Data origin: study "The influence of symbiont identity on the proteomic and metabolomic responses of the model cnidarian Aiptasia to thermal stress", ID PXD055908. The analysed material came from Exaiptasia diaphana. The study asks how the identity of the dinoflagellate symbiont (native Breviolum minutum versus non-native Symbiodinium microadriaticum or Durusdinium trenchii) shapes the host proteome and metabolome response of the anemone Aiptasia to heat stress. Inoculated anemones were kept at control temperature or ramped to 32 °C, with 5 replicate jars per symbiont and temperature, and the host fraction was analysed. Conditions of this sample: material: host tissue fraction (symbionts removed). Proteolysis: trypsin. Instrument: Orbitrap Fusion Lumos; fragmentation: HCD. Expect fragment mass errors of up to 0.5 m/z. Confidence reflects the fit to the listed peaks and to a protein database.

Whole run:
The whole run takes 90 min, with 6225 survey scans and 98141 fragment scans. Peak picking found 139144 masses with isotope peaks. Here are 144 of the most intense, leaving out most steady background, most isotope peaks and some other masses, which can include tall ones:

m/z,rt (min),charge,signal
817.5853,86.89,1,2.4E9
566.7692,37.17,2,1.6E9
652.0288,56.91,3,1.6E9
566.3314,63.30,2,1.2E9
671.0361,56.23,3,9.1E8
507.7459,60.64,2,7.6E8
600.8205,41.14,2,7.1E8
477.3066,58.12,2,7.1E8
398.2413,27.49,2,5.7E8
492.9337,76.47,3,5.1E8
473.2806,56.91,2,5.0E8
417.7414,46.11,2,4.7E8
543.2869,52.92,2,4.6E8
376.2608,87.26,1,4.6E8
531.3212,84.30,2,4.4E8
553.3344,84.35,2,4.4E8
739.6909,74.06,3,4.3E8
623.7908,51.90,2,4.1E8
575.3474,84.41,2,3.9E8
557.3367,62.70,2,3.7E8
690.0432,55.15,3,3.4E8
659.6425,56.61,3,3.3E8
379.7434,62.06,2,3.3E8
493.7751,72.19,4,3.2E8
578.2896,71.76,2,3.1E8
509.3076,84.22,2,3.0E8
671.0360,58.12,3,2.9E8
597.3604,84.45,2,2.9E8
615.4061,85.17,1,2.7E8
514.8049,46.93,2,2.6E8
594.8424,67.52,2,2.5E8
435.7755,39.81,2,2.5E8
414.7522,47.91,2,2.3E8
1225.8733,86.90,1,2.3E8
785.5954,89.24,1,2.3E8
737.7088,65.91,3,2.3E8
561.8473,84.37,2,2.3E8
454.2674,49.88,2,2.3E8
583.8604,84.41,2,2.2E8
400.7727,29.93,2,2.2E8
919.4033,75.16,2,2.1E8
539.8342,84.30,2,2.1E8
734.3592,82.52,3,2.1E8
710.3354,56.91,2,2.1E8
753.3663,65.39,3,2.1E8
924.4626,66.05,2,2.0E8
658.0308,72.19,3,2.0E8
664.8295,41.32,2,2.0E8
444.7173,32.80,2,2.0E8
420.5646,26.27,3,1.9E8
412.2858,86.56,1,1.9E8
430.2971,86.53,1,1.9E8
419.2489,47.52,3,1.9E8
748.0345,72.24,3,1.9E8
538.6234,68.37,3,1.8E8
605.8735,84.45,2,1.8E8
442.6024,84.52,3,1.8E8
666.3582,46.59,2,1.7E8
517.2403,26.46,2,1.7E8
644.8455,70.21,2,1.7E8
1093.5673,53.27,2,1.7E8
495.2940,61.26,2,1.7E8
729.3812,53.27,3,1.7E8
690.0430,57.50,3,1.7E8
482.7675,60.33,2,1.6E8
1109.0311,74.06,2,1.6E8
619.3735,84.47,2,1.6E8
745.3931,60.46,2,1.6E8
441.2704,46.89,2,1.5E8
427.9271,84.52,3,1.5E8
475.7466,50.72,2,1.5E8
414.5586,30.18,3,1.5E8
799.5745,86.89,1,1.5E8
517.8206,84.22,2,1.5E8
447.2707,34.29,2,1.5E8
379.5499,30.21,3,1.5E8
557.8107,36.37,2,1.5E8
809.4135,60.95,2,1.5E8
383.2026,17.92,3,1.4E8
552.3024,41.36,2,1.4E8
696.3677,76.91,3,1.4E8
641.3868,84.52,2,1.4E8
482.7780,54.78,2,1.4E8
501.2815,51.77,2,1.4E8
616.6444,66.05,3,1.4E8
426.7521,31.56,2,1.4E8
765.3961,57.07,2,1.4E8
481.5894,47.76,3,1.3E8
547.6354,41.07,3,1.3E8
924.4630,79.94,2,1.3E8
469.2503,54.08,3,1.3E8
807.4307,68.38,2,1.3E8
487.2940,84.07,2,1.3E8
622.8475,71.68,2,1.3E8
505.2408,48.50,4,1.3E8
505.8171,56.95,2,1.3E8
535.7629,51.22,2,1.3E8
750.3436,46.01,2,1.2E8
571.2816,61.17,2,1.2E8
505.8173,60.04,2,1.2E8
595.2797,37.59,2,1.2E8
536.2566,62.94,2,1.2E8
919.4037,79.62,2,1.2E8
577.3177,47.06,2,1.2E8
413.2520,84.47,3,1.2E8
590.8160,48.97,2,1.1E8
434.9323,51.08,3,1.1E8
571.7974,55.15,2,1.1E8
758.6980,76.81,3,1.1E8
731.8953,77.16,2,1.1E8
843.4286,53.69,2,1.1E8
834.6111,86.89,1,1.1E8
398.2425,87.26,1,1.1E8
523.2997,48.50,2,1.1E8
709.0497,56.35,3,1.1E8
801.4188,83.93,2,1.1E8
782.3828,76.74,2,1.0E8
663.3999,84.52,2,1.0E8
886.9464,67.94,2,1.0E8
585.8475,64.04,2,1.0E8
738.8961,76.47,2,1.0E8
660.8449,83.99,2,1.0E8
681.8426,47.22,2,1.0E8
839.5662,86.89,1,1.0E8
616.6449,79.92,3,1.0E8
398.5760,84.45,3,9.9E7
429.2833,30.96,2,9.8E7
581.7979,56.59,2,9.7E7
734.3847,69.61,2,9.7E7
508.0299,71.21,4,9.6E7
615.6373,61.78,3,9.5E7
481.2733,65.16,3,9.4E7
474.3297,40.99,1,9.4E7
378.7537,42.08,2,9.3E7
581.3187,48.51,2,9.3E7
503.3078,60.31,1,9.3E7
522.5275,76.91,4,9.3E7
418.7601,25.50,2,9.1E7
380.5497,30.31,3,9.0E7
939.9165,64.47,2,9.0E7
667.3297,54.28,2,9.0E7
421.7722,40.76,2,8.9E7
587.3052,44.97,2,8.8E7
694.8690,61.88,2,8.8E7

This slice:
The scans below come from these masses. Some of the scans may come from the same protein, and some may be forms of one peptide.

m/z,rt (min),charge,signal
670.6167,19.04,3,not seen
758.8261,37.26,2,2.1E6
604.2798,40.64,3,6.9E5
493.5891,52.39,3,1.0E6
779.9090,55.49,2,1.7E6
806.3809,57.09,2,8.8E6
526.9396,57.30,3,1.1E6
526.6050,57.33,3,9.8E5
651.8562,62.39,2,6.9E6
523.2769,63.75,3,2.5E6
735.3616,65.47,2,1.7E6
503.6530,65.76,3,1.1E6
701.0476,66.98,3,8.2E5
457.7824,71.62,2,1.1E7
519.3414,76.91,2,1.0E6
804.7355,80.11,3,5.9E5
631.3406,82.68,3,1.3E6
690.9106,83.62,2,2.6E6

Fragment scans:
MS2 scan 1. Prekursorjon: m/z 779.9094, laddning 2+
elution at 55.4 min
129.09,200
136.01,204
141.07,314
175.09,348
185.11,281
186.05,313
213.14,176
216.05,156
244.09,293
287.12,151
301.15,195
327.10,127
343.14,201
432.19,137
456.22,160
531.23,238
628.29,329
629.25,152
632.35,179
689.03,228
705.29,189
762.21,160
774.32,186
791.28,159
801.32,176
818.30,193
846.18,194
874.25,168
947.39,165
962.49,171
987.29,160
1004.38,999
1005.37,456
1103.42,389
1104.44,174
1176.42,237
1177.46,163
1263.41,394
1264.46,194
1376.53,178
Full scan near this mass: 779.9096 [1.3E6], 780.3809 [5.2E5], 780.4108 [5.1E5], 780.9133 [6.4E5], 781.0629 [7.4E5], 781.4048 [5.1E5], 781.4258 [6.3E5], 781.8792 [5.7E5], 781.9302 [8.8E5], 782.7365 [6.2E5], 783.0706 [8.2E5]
ID: LVNEVGEINTSIDR
Certainty: 0.99
Source protein: Tektin (A0A913XQZ3)
Labelled peaks: y9 (1004.38), y9+i (1005.37), y10 (1103.42), y1 (175.09), a2 (185.11), y7 (818.30), y6 (705.29), b2 (213.14), y7-17 (801.32), y10+i (1104.44), y8 (947.39), b4 (456.22), b3 (327.10)

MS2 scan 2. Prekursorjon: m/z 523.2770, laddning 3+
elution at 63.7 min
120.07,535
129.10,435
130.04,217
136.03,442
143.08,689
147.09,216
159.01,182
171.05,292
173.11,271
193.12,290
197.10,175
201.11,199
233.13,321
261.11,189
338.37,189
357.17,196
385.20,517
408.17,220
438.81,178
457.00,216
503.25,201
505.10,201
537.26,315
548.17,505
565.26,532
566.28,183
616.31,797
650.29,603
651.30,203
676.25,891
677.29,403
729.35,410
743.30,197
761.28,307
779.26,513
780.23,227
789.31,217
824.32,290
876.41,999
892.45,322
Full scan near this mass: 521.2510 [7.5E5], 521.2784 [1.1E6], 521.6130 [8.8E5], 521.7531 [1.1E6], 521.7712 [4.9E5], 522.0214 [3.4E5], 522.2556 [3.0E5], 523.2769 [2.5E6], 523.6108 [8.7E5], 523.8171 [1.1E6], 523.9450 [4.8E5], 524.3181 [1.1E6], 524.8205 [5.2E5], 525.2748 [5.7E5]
ID: RLDYQLELENFK
Certainty: 0.99
Source protein: ATP synthase subunit b (A0A913XGQ0)
Labelled peaks: b5 (676.25), y5 (650.29), imm F (120.07), b3 (385.20), y6 (779.26), b4 (548.17), imm Y (136.03), a1 (129.10), b5+i (677.29), y7 (892.45), y4 (537.26), b3^2 (193.12), y6+i (780.23), y3 (408.17), b6 (789.31), y1 (147.09), y5+i (651.30), a3 (357.17)

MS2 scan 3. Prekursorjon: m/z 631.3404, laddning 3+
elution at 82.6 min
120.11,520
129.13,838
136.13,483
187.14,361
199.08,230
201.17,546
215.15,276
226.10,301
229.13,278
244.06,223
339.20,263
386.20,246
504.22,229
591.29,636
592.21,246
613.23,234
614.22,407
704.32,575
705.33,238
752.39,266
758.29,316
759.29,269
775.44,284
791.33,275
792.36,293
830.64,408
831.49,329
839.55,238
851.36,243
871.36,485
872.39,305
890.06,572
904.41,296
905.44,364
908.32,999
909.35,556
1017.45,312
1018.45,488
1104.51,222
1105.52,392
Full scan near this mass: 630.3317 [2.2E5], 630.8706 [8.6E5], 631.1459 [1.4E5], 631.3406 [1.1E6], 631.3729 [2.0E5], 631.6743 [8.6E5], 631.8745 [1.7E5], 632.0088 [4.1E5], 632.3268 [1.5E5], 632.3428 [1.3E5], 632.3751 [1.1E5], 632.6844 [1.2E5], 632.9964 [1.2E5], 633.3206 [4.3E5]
ID: ITQGDKDLLGFLSDEIK
Certainty: 0.99
Source protein: Complement component 1 Q subcomponent-binding protein, mitochondrial (A0A913X2J7)
Labelled peaks: y8 (908.32), y1-18 (129.13), y5 (591.29), y6 (704.32), y16^2 (890.06), y8+i (909.35), imm F (120.11), b8 (871.36), a2 (187.14), b7 (758.29), b8+i (872.39), y14^2 (775.44), b2 (215.15), b14^2 (752.39), y5+i (592.21), y7 (851.36), y6+i (705.33), y15^2 (839.55), y4 (504.22)

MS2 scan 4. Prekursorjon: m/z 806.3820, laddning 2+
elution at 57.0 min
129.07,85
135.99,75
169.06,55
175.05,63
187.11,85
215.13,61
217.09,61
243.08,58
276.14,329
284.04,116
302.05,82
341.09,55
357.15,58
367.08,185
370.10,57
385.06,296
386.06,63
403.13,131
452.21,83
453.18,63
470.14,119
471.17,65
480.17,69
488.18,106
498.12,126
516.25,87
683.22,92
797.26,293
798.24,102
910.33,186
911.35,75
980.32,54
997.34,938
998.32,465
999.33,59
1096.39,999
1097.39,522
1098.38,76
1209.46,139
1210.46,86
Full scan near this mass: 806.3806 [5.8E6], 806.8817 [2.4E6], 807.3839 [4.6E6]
ID: EGDTIVSINYEDTR
Certainty: 0.99
Source protein: Uncharacterized protein (A0A913WTC2)
Labelled peaks: y9 (1096.39), y8 (997.34), y9+i (1097.39), y8+i (998.32), y2 (276.14), b4-18 (385.06), y7 (910.33), y10 (1209.46), b4 (403.13), b5-18 (498.12), b3-18 (284.04), a5 (488.18), y5 (683.22), b5 (516.25), y10+i (1210.46), b2 (187.11), b3 (302.05), imm Y (135.99), b4-18+i (386.06), y1 (175.05), b2-18 (169.06), y8-17 (980.32)

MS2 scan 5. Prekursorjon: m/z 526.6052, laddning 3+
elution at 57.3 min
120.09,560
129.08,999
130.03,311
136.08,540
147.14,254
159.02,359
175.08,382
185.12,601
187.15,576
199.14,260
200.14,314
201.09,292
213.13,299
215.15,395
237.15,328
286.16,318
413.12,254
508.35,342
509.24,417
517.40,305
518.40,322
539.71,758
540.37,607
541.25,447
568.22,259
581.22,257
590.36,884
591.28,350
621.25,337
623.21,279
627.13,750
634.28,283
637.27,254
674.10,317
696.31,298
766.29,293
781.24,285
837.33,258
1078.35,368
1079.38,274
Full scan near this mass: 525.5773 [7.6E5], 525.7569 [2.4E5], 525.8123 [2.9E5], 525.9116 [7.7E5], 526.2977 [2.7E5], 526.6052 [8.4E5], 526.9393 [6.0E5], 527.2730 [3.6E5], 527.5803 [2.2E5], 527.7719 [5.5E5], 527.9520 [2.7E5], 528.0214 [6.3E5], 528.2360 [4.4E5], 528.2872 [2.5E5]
ID: ADVITPSKEFWER
Certainty: 0.99
Source protein: Transporter (A0A913X270)
Labelled peaks: y9^2 (590.36), y8^2 (539.71), b2 (187.15), imm F (120.09), y1 (175.08), y8 (1078.35), imm W (159.02), b3 (286.16), y11^2 (696.31), y5 (766.29), y8+i (1079.38), y9-18^2 (581.22), y4 (637.27)

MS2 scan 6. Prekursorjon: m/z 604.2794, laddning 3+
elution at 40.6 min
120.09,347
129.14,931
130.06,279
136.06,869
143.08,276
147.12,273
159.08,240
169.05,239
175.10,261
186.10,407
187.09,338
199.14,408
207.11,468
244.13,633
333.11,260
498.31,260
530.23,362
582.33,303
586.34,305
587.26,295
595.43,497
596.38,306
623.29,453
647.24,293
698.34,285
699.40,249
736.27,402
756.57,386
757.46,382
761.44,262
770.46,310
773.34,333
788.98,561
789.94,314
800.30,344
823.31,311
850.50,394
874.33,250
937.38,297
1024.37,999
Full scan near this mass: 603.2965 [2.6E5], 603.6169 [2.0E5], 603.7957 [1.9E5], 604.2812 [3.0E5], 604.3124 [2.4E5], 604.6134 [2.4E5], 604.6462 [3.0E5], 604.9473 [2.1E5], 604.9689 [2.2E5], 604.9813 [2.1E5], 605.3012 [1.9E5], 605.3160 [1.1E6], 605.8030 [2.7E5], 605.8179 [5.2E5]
ID: AYGSSIHDSM(+15.99)VC(+57.02)AGLAR
Certainty: 0.60
Source protein: Uncharacterized protein (A0A913X2N6), if the peptide is right
Labelled peaks: imm Y (136.06), y15^2 (788.98), a2 (207.11), y6 (647.24), b13^2 or b7-18 (698.34), y1 (175.10)

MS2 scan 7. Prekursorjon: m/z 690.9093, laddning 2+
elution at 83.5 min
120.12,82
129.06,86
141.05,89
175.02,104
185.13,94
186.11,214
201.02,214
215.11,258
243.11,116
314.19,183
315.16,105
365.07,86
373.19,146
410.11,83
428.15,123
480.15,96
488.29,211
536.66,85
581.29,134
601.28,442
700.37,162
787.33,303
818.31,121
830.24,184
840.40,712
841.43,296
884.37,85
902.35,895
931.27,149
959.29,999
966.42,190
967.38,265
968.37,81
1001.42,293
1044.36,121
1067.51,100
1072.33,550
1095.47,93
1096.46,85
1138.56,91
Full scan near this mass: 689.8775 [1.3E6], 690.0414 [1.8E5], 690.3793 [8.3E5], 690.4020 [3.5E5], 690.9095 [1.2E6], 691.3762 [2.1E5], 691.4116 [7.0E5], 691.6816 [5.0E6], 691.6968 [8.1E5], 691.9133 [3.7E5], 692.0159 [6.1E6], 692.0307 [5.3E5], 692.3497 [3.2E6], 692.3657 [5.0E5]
ID: ELANIPEVIAAIK
Certainty: 0.65
Source protein: Endonuclease/exonuclease/phosphatase family domain-containing protein 1 (A0A913XVN5), if the peptide is right
Labelled peaks: y8 (840.40), y8+i (841.43), a2 (215.11), b3 (314.19), b4 (428.15), b2 (243.11), y10 (1067.51), y11 (1138.56), y1-18 (129.06), b4-18 (410.11)

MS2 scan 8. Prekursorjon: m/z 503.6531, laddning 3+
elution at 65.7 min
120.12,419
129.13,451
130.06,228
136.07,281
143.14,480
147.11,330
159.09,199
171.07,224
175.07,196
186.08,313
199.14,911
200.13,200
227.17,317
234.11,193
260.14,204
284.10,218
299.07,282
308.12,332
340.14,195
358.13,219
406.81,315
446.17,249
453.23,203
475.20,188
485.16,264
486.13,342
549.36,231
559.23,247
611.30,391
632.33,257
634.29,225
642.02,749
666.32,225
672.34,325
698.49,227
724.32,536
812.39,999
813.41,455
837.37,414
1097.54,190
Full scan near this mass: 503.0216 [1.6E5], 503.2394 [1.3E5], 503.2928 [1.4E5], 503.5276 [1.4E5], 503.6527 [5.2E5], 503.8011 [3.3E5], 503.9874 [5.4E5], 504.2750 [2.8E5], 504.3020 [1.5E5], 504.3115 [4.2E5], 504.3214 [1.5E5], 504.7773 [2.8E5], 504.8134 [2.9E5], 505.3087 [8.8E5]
ID: LLGQATIPLKDLVK
Certainty: 0.99
Source protein: C2 domain-containing protein (A0A913YG44)
Labelled peaks: y7 (812.39), a2 (199.14), y12^2 (642.02), y7+i (813.41), y1-18 (129.13), y1 (147.11), b2 (227.17), y7^2 (406.81), b12^2 (632.33), y10^2 (549.36), y13^2 or y6-17 (698.49), y6^2 (358.13), b3 (284.10), b7-18^2 (340.14), y10 (1097.54)

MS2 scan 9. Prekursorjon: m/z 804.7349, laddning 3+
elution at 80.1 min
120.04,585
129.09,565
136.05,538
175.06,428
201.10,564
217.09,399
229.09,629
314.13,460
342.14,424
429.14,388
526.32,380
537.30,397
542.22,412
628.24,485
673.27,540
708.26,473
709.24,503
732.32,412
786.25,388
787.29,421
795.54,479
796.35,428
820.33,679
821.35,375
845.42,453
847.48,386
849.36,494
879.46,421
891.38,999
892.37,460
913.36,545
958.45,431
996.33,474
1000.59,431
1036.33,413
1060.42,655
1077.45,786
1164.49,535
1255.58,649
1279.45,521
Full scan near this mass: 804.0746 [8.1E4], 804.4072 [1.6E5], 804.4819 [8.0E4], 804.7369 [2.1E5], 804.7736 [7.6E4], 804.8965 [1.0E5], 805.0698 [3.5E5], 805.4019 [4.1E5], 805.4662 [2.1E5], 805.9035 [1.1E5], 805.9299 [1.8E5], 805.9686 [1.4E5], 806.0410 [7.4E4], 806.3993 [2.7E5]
ID: IDIAEILKENNVM(+15.99)GM(+15.99)ELEYR
Certainty: 0.99
Source protein: ATP synthase subunit b (A0A913XGQ0)
Labelled peaks: y8 (1060.42), b2 (229.09), a2 (201.10), y7 (913.36), imm Y (136.05), y5 (709.24), a3 (314.13), y16^2 (1000.59), y1 (175.06), b3 (342.14), y14^2 (879.46), y17^2 (1036.33), b5 (542.22)

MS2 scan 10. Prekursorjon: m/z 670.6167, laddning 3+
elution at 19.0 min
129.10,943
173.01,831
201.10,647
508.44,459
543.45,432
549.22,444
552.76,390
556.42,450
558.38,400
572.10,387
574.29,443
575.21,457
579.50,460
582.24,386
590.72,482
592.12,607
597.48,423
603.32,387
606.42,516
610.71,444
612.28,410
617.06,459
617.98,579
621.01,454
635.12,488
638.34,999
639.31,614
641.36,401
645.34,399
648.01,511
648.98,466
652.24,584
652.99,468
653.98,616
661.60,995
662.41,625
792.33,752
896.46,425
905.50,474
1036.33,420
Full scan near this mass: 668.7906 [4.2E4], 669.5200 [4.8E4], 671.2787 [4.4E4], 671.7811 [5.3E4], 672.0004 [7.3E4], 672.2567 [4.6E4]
ID: AEEDEKEEEENEEATTK
Certainty: 0.90
Source protein: Transporter (A0A913X270)
Labelled peaks: y1-18 (129.10), a2 (173.01), y7 (792.33), b2 (201.10), y10^2 (590.72), y15^2 (905.50), y5 (549.22), b5 (574.29)

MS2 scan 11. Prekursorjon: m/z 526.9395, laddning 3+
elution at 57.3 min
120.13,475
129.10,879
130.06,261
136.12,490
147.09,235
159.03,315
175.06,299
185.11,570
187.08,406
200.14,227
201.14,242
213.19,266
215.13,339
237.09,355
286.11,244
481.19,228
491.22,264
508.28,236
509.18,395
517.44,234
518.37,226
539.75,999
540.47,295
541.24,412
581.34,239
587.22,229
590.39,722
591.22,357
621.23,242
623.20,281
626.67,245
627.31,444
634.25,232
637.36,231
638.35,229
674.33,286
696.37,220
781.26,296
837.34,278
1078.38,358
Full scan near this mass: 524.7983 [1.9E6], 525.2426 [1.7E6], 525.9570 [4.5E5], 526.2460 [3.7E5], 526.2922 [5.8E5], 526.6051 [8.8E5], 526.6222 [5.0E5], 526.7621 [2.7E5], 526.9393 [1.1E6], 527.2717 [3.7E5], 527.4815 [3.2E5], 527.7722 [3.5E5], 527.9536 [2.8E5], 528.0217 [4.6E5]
ID: ADVITPSKEFWER via the M+1 peak
Certainty: 0.99
Source protein: Transporter (A0A913X270)
Labelled peaks: y8^2 (539.75), y9^2 (590.39), imm F (120.13), b2 (187.08), y8 (1078.38), imm W (159.03), y1 (175.06), y7^2 (491.22), b3 (286.11), y9-18^2 (581.34), y4 (637.36), b4^2 (200.14), y11^2 (696.37)

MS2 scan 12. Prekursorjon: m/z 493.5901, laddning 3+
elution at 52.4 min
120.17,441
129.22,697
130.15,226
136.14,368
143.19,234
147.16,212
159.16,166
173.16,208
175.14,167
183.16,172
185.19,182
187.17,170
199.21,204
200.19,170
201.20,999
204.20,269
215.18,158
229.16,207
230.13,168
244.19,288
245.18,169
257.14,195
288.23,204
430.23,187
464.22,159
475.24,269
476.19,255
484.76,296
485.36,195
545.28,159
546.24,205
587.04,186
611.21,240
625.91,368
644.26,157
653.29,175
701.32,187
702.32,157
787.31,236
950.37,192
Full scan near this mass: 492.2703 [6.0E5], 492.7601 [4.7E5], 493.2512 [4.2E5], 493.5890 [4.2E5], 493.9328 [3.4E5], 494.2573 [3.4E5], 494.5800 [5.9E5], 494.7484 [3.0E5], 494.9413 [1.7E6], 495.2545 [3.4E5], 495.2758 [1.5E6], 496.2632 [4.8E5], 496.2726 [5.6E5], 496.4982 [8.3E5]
ID: DLGDKYGALNIDGK
Certainty: 0.90
Source protein: Tektin (A0A913XQZ3)
Labelled peaks: a2 (201.20), y1-18 (129.22), imm Y (136.14), y12^2 (625.91), y2 (204.20), y8 (787.31), y1 (147.16), b2 (229.16), y5 (546.24), y9 (950.37), y2-17 (187.17)

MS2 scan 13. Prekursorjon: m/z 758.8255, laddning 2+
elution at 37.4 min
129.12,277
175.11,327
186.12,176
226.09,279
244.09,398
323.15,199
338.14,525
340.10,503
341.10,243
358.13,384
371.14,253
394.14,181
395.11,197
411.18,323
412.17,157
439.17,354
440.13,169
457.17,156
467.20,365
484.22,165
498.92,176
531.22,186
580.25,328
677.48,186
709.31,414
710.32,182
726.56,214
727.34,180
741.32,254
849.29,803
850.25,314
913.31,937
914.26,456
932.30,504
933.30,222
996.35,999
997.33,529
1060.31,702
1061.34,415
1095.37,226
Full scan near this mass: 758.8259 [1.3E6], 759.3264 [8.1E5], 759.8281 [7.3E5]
Relative to scan 9, the neutral mass is about 895.55 Da lighter. The peaks in common include that scan's y1, y5, y7 and y8.
ID: ENNVM(+15.99)GM(+15.99)ELEYR
Certainty: 0.99
Source protein: ATP synthase subunit b (A0A913XGQ0)
Labelled peaks: y7 (913.31), y8 (1060.31), y2 (338.14), b3-18 (340.10), y7+i (914.26), y8+i (1061.34), y5 (709.31), b2 (244.09), b3 (358.13), y3 (467.20), b4-18 (439.17), y4 (580.25), y1 (175.11), b2-18 (226.09), y8^2 (531.22), y5+i (710.32), b4 (457.17)

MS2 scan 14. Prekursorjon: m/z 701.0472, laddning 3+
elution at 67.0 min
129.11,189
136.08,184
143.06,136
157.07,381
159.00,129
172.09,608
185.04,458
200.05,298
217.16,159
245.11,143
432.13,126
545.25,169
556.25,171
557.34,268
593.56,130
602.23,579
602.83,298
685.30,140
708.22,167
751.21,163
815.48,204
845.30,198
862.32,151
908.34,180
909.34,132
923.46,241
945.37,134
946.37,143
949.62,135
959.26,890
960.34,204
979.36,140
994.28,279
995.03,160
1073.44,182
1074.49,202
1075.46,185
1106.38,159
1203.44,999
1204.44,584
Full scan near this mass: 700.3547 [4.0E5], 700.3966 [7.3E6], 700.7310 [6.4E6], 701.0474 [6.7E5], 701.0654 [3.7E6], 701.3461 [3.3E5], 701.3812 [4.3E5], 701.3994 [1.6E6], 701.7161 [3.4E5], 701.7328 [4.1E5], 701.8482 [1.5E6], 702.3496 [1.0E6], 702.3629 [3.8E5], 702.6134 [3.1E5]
ID: ALAATEKPLNIAQQC(+57.02)LGFR
Certainty: 0.90
Source protein: Tektin (A0A913XQZ3)
Labelled peaks: y17^2 (959.26), b2 (185.04), a2 or y1-18 (157.07), b6 (557.34), y16^2 (923.46), y7 (908.34), b16^2 (862.32), y8 (979.36), b7 (685.30), y7+i (909.34)

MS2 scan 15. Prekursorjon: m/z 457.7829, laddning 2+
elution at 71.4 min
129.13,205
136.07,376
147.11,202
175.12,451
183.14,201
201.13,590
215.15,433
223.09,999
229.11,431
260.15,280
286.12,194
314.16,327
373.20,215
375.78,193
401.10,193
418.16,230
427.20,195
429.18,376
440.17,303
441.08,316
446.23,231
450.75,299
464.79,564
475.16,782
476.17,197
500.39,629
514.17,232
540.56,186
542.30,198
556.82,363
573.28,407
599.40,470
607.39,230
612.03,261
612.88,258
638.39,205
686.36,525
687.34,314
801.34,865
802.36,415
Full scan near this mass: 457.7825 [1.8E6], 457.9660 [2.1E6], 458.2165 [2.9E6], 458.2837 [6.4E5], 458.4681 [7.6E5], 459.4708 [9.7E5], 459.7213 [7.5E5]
ID: IDIAEILK
Certainty: 0.99
Source protein: ATP synthase subunit b (A0A913XGQ0)
Labelled peaks: y7 (801.34), a2 (201.13), y6 (686.36), b2 (229.11), y7+i (802.36), y5 (573.28), a3 (314.16), y2 (260.15), y3 (373.20), y1-18 (129.13), y1 (147.11), b5 (542.30), y7^2 (401.10)

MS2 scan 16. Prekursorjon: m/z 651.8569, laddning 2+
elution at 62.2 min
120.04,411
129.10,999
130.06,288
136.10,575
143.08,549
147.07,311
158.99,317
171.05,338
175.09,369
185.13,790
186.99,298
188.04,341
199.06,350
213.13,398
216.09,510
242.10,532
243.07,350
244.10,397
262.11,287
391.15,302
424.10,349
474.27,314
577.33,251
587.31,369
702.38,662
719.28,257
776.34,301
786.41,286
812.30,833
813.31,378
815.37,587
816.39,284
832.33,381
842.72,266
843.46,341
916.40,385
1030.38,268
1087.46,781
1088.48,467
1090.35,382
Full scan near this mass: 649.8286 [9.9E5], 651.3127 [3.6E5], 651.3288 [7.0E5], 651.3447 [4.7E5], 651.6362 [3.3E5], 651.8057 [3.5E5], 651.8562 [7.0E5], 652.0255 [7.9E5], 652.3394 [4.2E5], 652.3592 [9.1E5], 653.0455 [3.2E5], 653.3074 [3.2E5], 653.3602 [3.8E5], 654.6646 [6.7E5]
ID: NTGNTLDLSVLR
Certainty: 0.99
Source protein: Uncharacterized protein (A0A913WTC2)
Labelled peaks: y10 (1087.46), y6 (702.38), y7 (815.37), b2 (216.09), y10+i (1088.48), y8 or b9 (916.40), y5 (587.31), y1 (175.09), b2-17 (199.06), a2 (188.04), y4 (474.27), y7+i (816.39), y9 (1030.38)

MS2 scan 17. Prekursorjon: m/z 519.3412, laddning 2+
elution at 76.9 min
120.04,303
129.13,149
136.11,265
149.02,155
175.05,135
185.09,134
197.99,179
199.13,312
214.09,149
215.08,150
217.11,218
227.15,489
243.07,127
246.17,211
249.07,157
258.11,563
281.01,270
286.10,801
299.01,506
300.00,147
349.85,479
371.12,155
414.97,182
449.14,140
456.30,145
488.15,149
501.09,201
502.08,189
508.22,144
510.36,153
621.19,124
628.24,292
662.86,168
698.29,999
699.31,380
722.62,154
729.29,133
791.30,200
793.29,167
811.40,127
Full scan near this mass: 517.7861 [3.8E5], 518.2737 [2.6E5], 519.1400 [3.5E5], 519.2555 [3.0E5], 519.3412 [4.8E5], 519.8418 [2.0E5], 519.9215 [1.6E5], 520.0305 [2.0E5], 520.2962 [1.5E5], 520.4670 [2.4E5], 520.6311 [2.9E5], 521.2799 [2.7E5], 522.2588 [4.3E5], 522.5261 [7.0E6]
ID: LLIPILEAR
Certainty: 0.98
Source protein: DOCKER domain-containing protein (A0A913XVU0)
Labelled peaks: y6 (698.29), b2 (227.15), y6^2 (349.85), y6+i (699.31), a2 (199.13), y2 (246.17), prec-18^2 (510.36), y4 (488.15), y1 (175.05), y7 (811.40)

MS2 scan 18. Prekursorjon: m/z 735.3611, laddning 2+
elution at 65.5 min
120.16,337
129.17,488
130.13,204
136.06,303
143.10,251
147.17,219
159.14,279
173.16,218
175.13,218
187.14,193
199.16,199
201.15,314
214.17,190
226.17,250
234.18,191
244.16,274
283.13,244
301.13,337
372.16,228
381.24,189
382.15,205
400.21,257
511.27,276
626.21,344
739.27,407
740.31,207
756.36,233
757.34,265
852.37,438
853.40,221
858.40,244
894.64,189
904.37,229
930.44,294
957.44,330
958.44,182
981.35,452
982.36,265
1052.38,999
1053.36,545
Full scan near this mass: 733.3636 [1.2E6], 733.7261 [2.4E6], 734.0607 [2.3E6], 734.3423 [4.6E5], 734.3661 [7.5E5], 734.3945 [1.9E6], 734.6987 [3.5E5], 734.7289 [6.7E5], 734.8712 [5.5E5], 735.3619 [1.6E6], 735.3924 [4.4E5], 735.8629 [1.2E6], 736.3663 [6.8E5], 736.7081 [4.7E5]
ID: SGSSVAELLDNYSK
Certainty: 0.99
Source protein: ATP synthase subunit b (A0A913XGQ0)
Labelled peaks: y9 (1052.38), y9+i (1053.36), y8 (981.35), y7 (852.37), y6 (739.27), y5 (626.21), b4-18 (301.13), imm Y (136.06), y4 (511.27), y8+i (982.36), b5-18 (400.21), y7+i (853.40), y1 (147.17), y6+i (740.31), y2 (234.18)

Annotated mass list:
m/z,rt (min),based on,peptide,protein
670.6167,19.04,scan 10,AEEDEKEEEENEEATTK,Transporter (A0A913X270)
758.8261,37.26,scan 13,ENNVM(+15.99)GM(+15.99)ELEYR,ATP synthase subunit b (A0A913XGQ0)
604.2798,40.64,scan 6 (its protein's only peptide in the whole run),AYGSSIHDSM(+15.99)VC(+57.02)AGLAR (uncertain),"Uncharacterized protein (A0A913X2N6), if the peptide is right (rests on one peptide)"
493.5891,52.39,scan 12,DLGDKYGALNIDGK,Tektin (A0A913XQZ3)
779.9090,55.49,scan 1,LVNEVGEINTSIDR,Tektin (A0A913XQZ3)
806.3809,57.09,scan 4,EGDTIVSINYEDTR,Uncharacterized protein (A0A913WTC2)
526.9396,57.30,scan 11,ADVITPSKEFWER via the M+1 peak,Transporter (A0A913X270)
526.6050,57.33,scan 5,ADVITPSKEFWER,Transporter (A0A913X270)
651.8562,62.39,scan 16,NTGNTLDLSVLR,Uncharacterized protein (A0A913WTC2)
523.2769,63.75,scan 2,RLDYQLELENFK,ATP synthase subunit b (A0A913XGQ0)
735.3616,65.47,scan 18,SGSSVAELLDNYSK,ATP synthase subunit b (A0A913XGQ0)
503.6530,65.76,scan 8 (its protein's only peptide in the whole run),LLGQATIPLKDLVK,C2 domain-containing protein (A0A913YG44) (rests on one peptide)
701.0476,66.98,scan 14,ALAATEKPLNIAQQC(+57.02)LGFR,Tektin (A0A913XQZ3)
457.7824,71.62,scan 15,IDIAEILK,ATP synthase subunit b (A0A913XGQ0)
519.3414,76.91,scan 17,LLIPILEAR,DOCKER domain-containing protein (A0A913XVU0)
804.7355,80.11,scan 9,IDIAEILKENNVM(+15.99)GM(+15.99)ELEYR,ATP synthase subunit b (A0A913XGQ0)
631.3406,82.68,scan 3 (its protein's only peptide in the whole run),ITQGDKDLLGFLSDEIK,"Complement component 1 Q subcomponent-binding protein, mitochondrial (A0A913X2J7) (rests on one peptide)"
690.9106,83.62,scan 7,ELANIPEVIAAIK (uncertain),"Endonuclease/exonuclease/phosphatase family domain-containing protein 1 (A0A913XVN5), if the peptide is right"

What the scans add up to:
- Scans 1, 12 and 14: 3 peptides of Tektin (A0A913XQZ3). These scans cover residues 180-198, 253-266 and 416-429 of its 481 residues.
- Scans 2, 9, 13, 15 and 18: 5 peptides of ATP synthase subunit b (A0A913XGQ0). These scans cover residues 104-117, 152-171 and 184-195 of its 236 residues.
- Scans 4 and 16: 2 peptides of Uncharacterized protein (A0A913WTC2). These scans cover residues 48-61 and 74-85 of its 575 residues.
- Scans 5, 10 and 11: 2 peptides of Transporter (A0A913X270). These scans cover residues 35-51 and 224-236 of its 641 residues.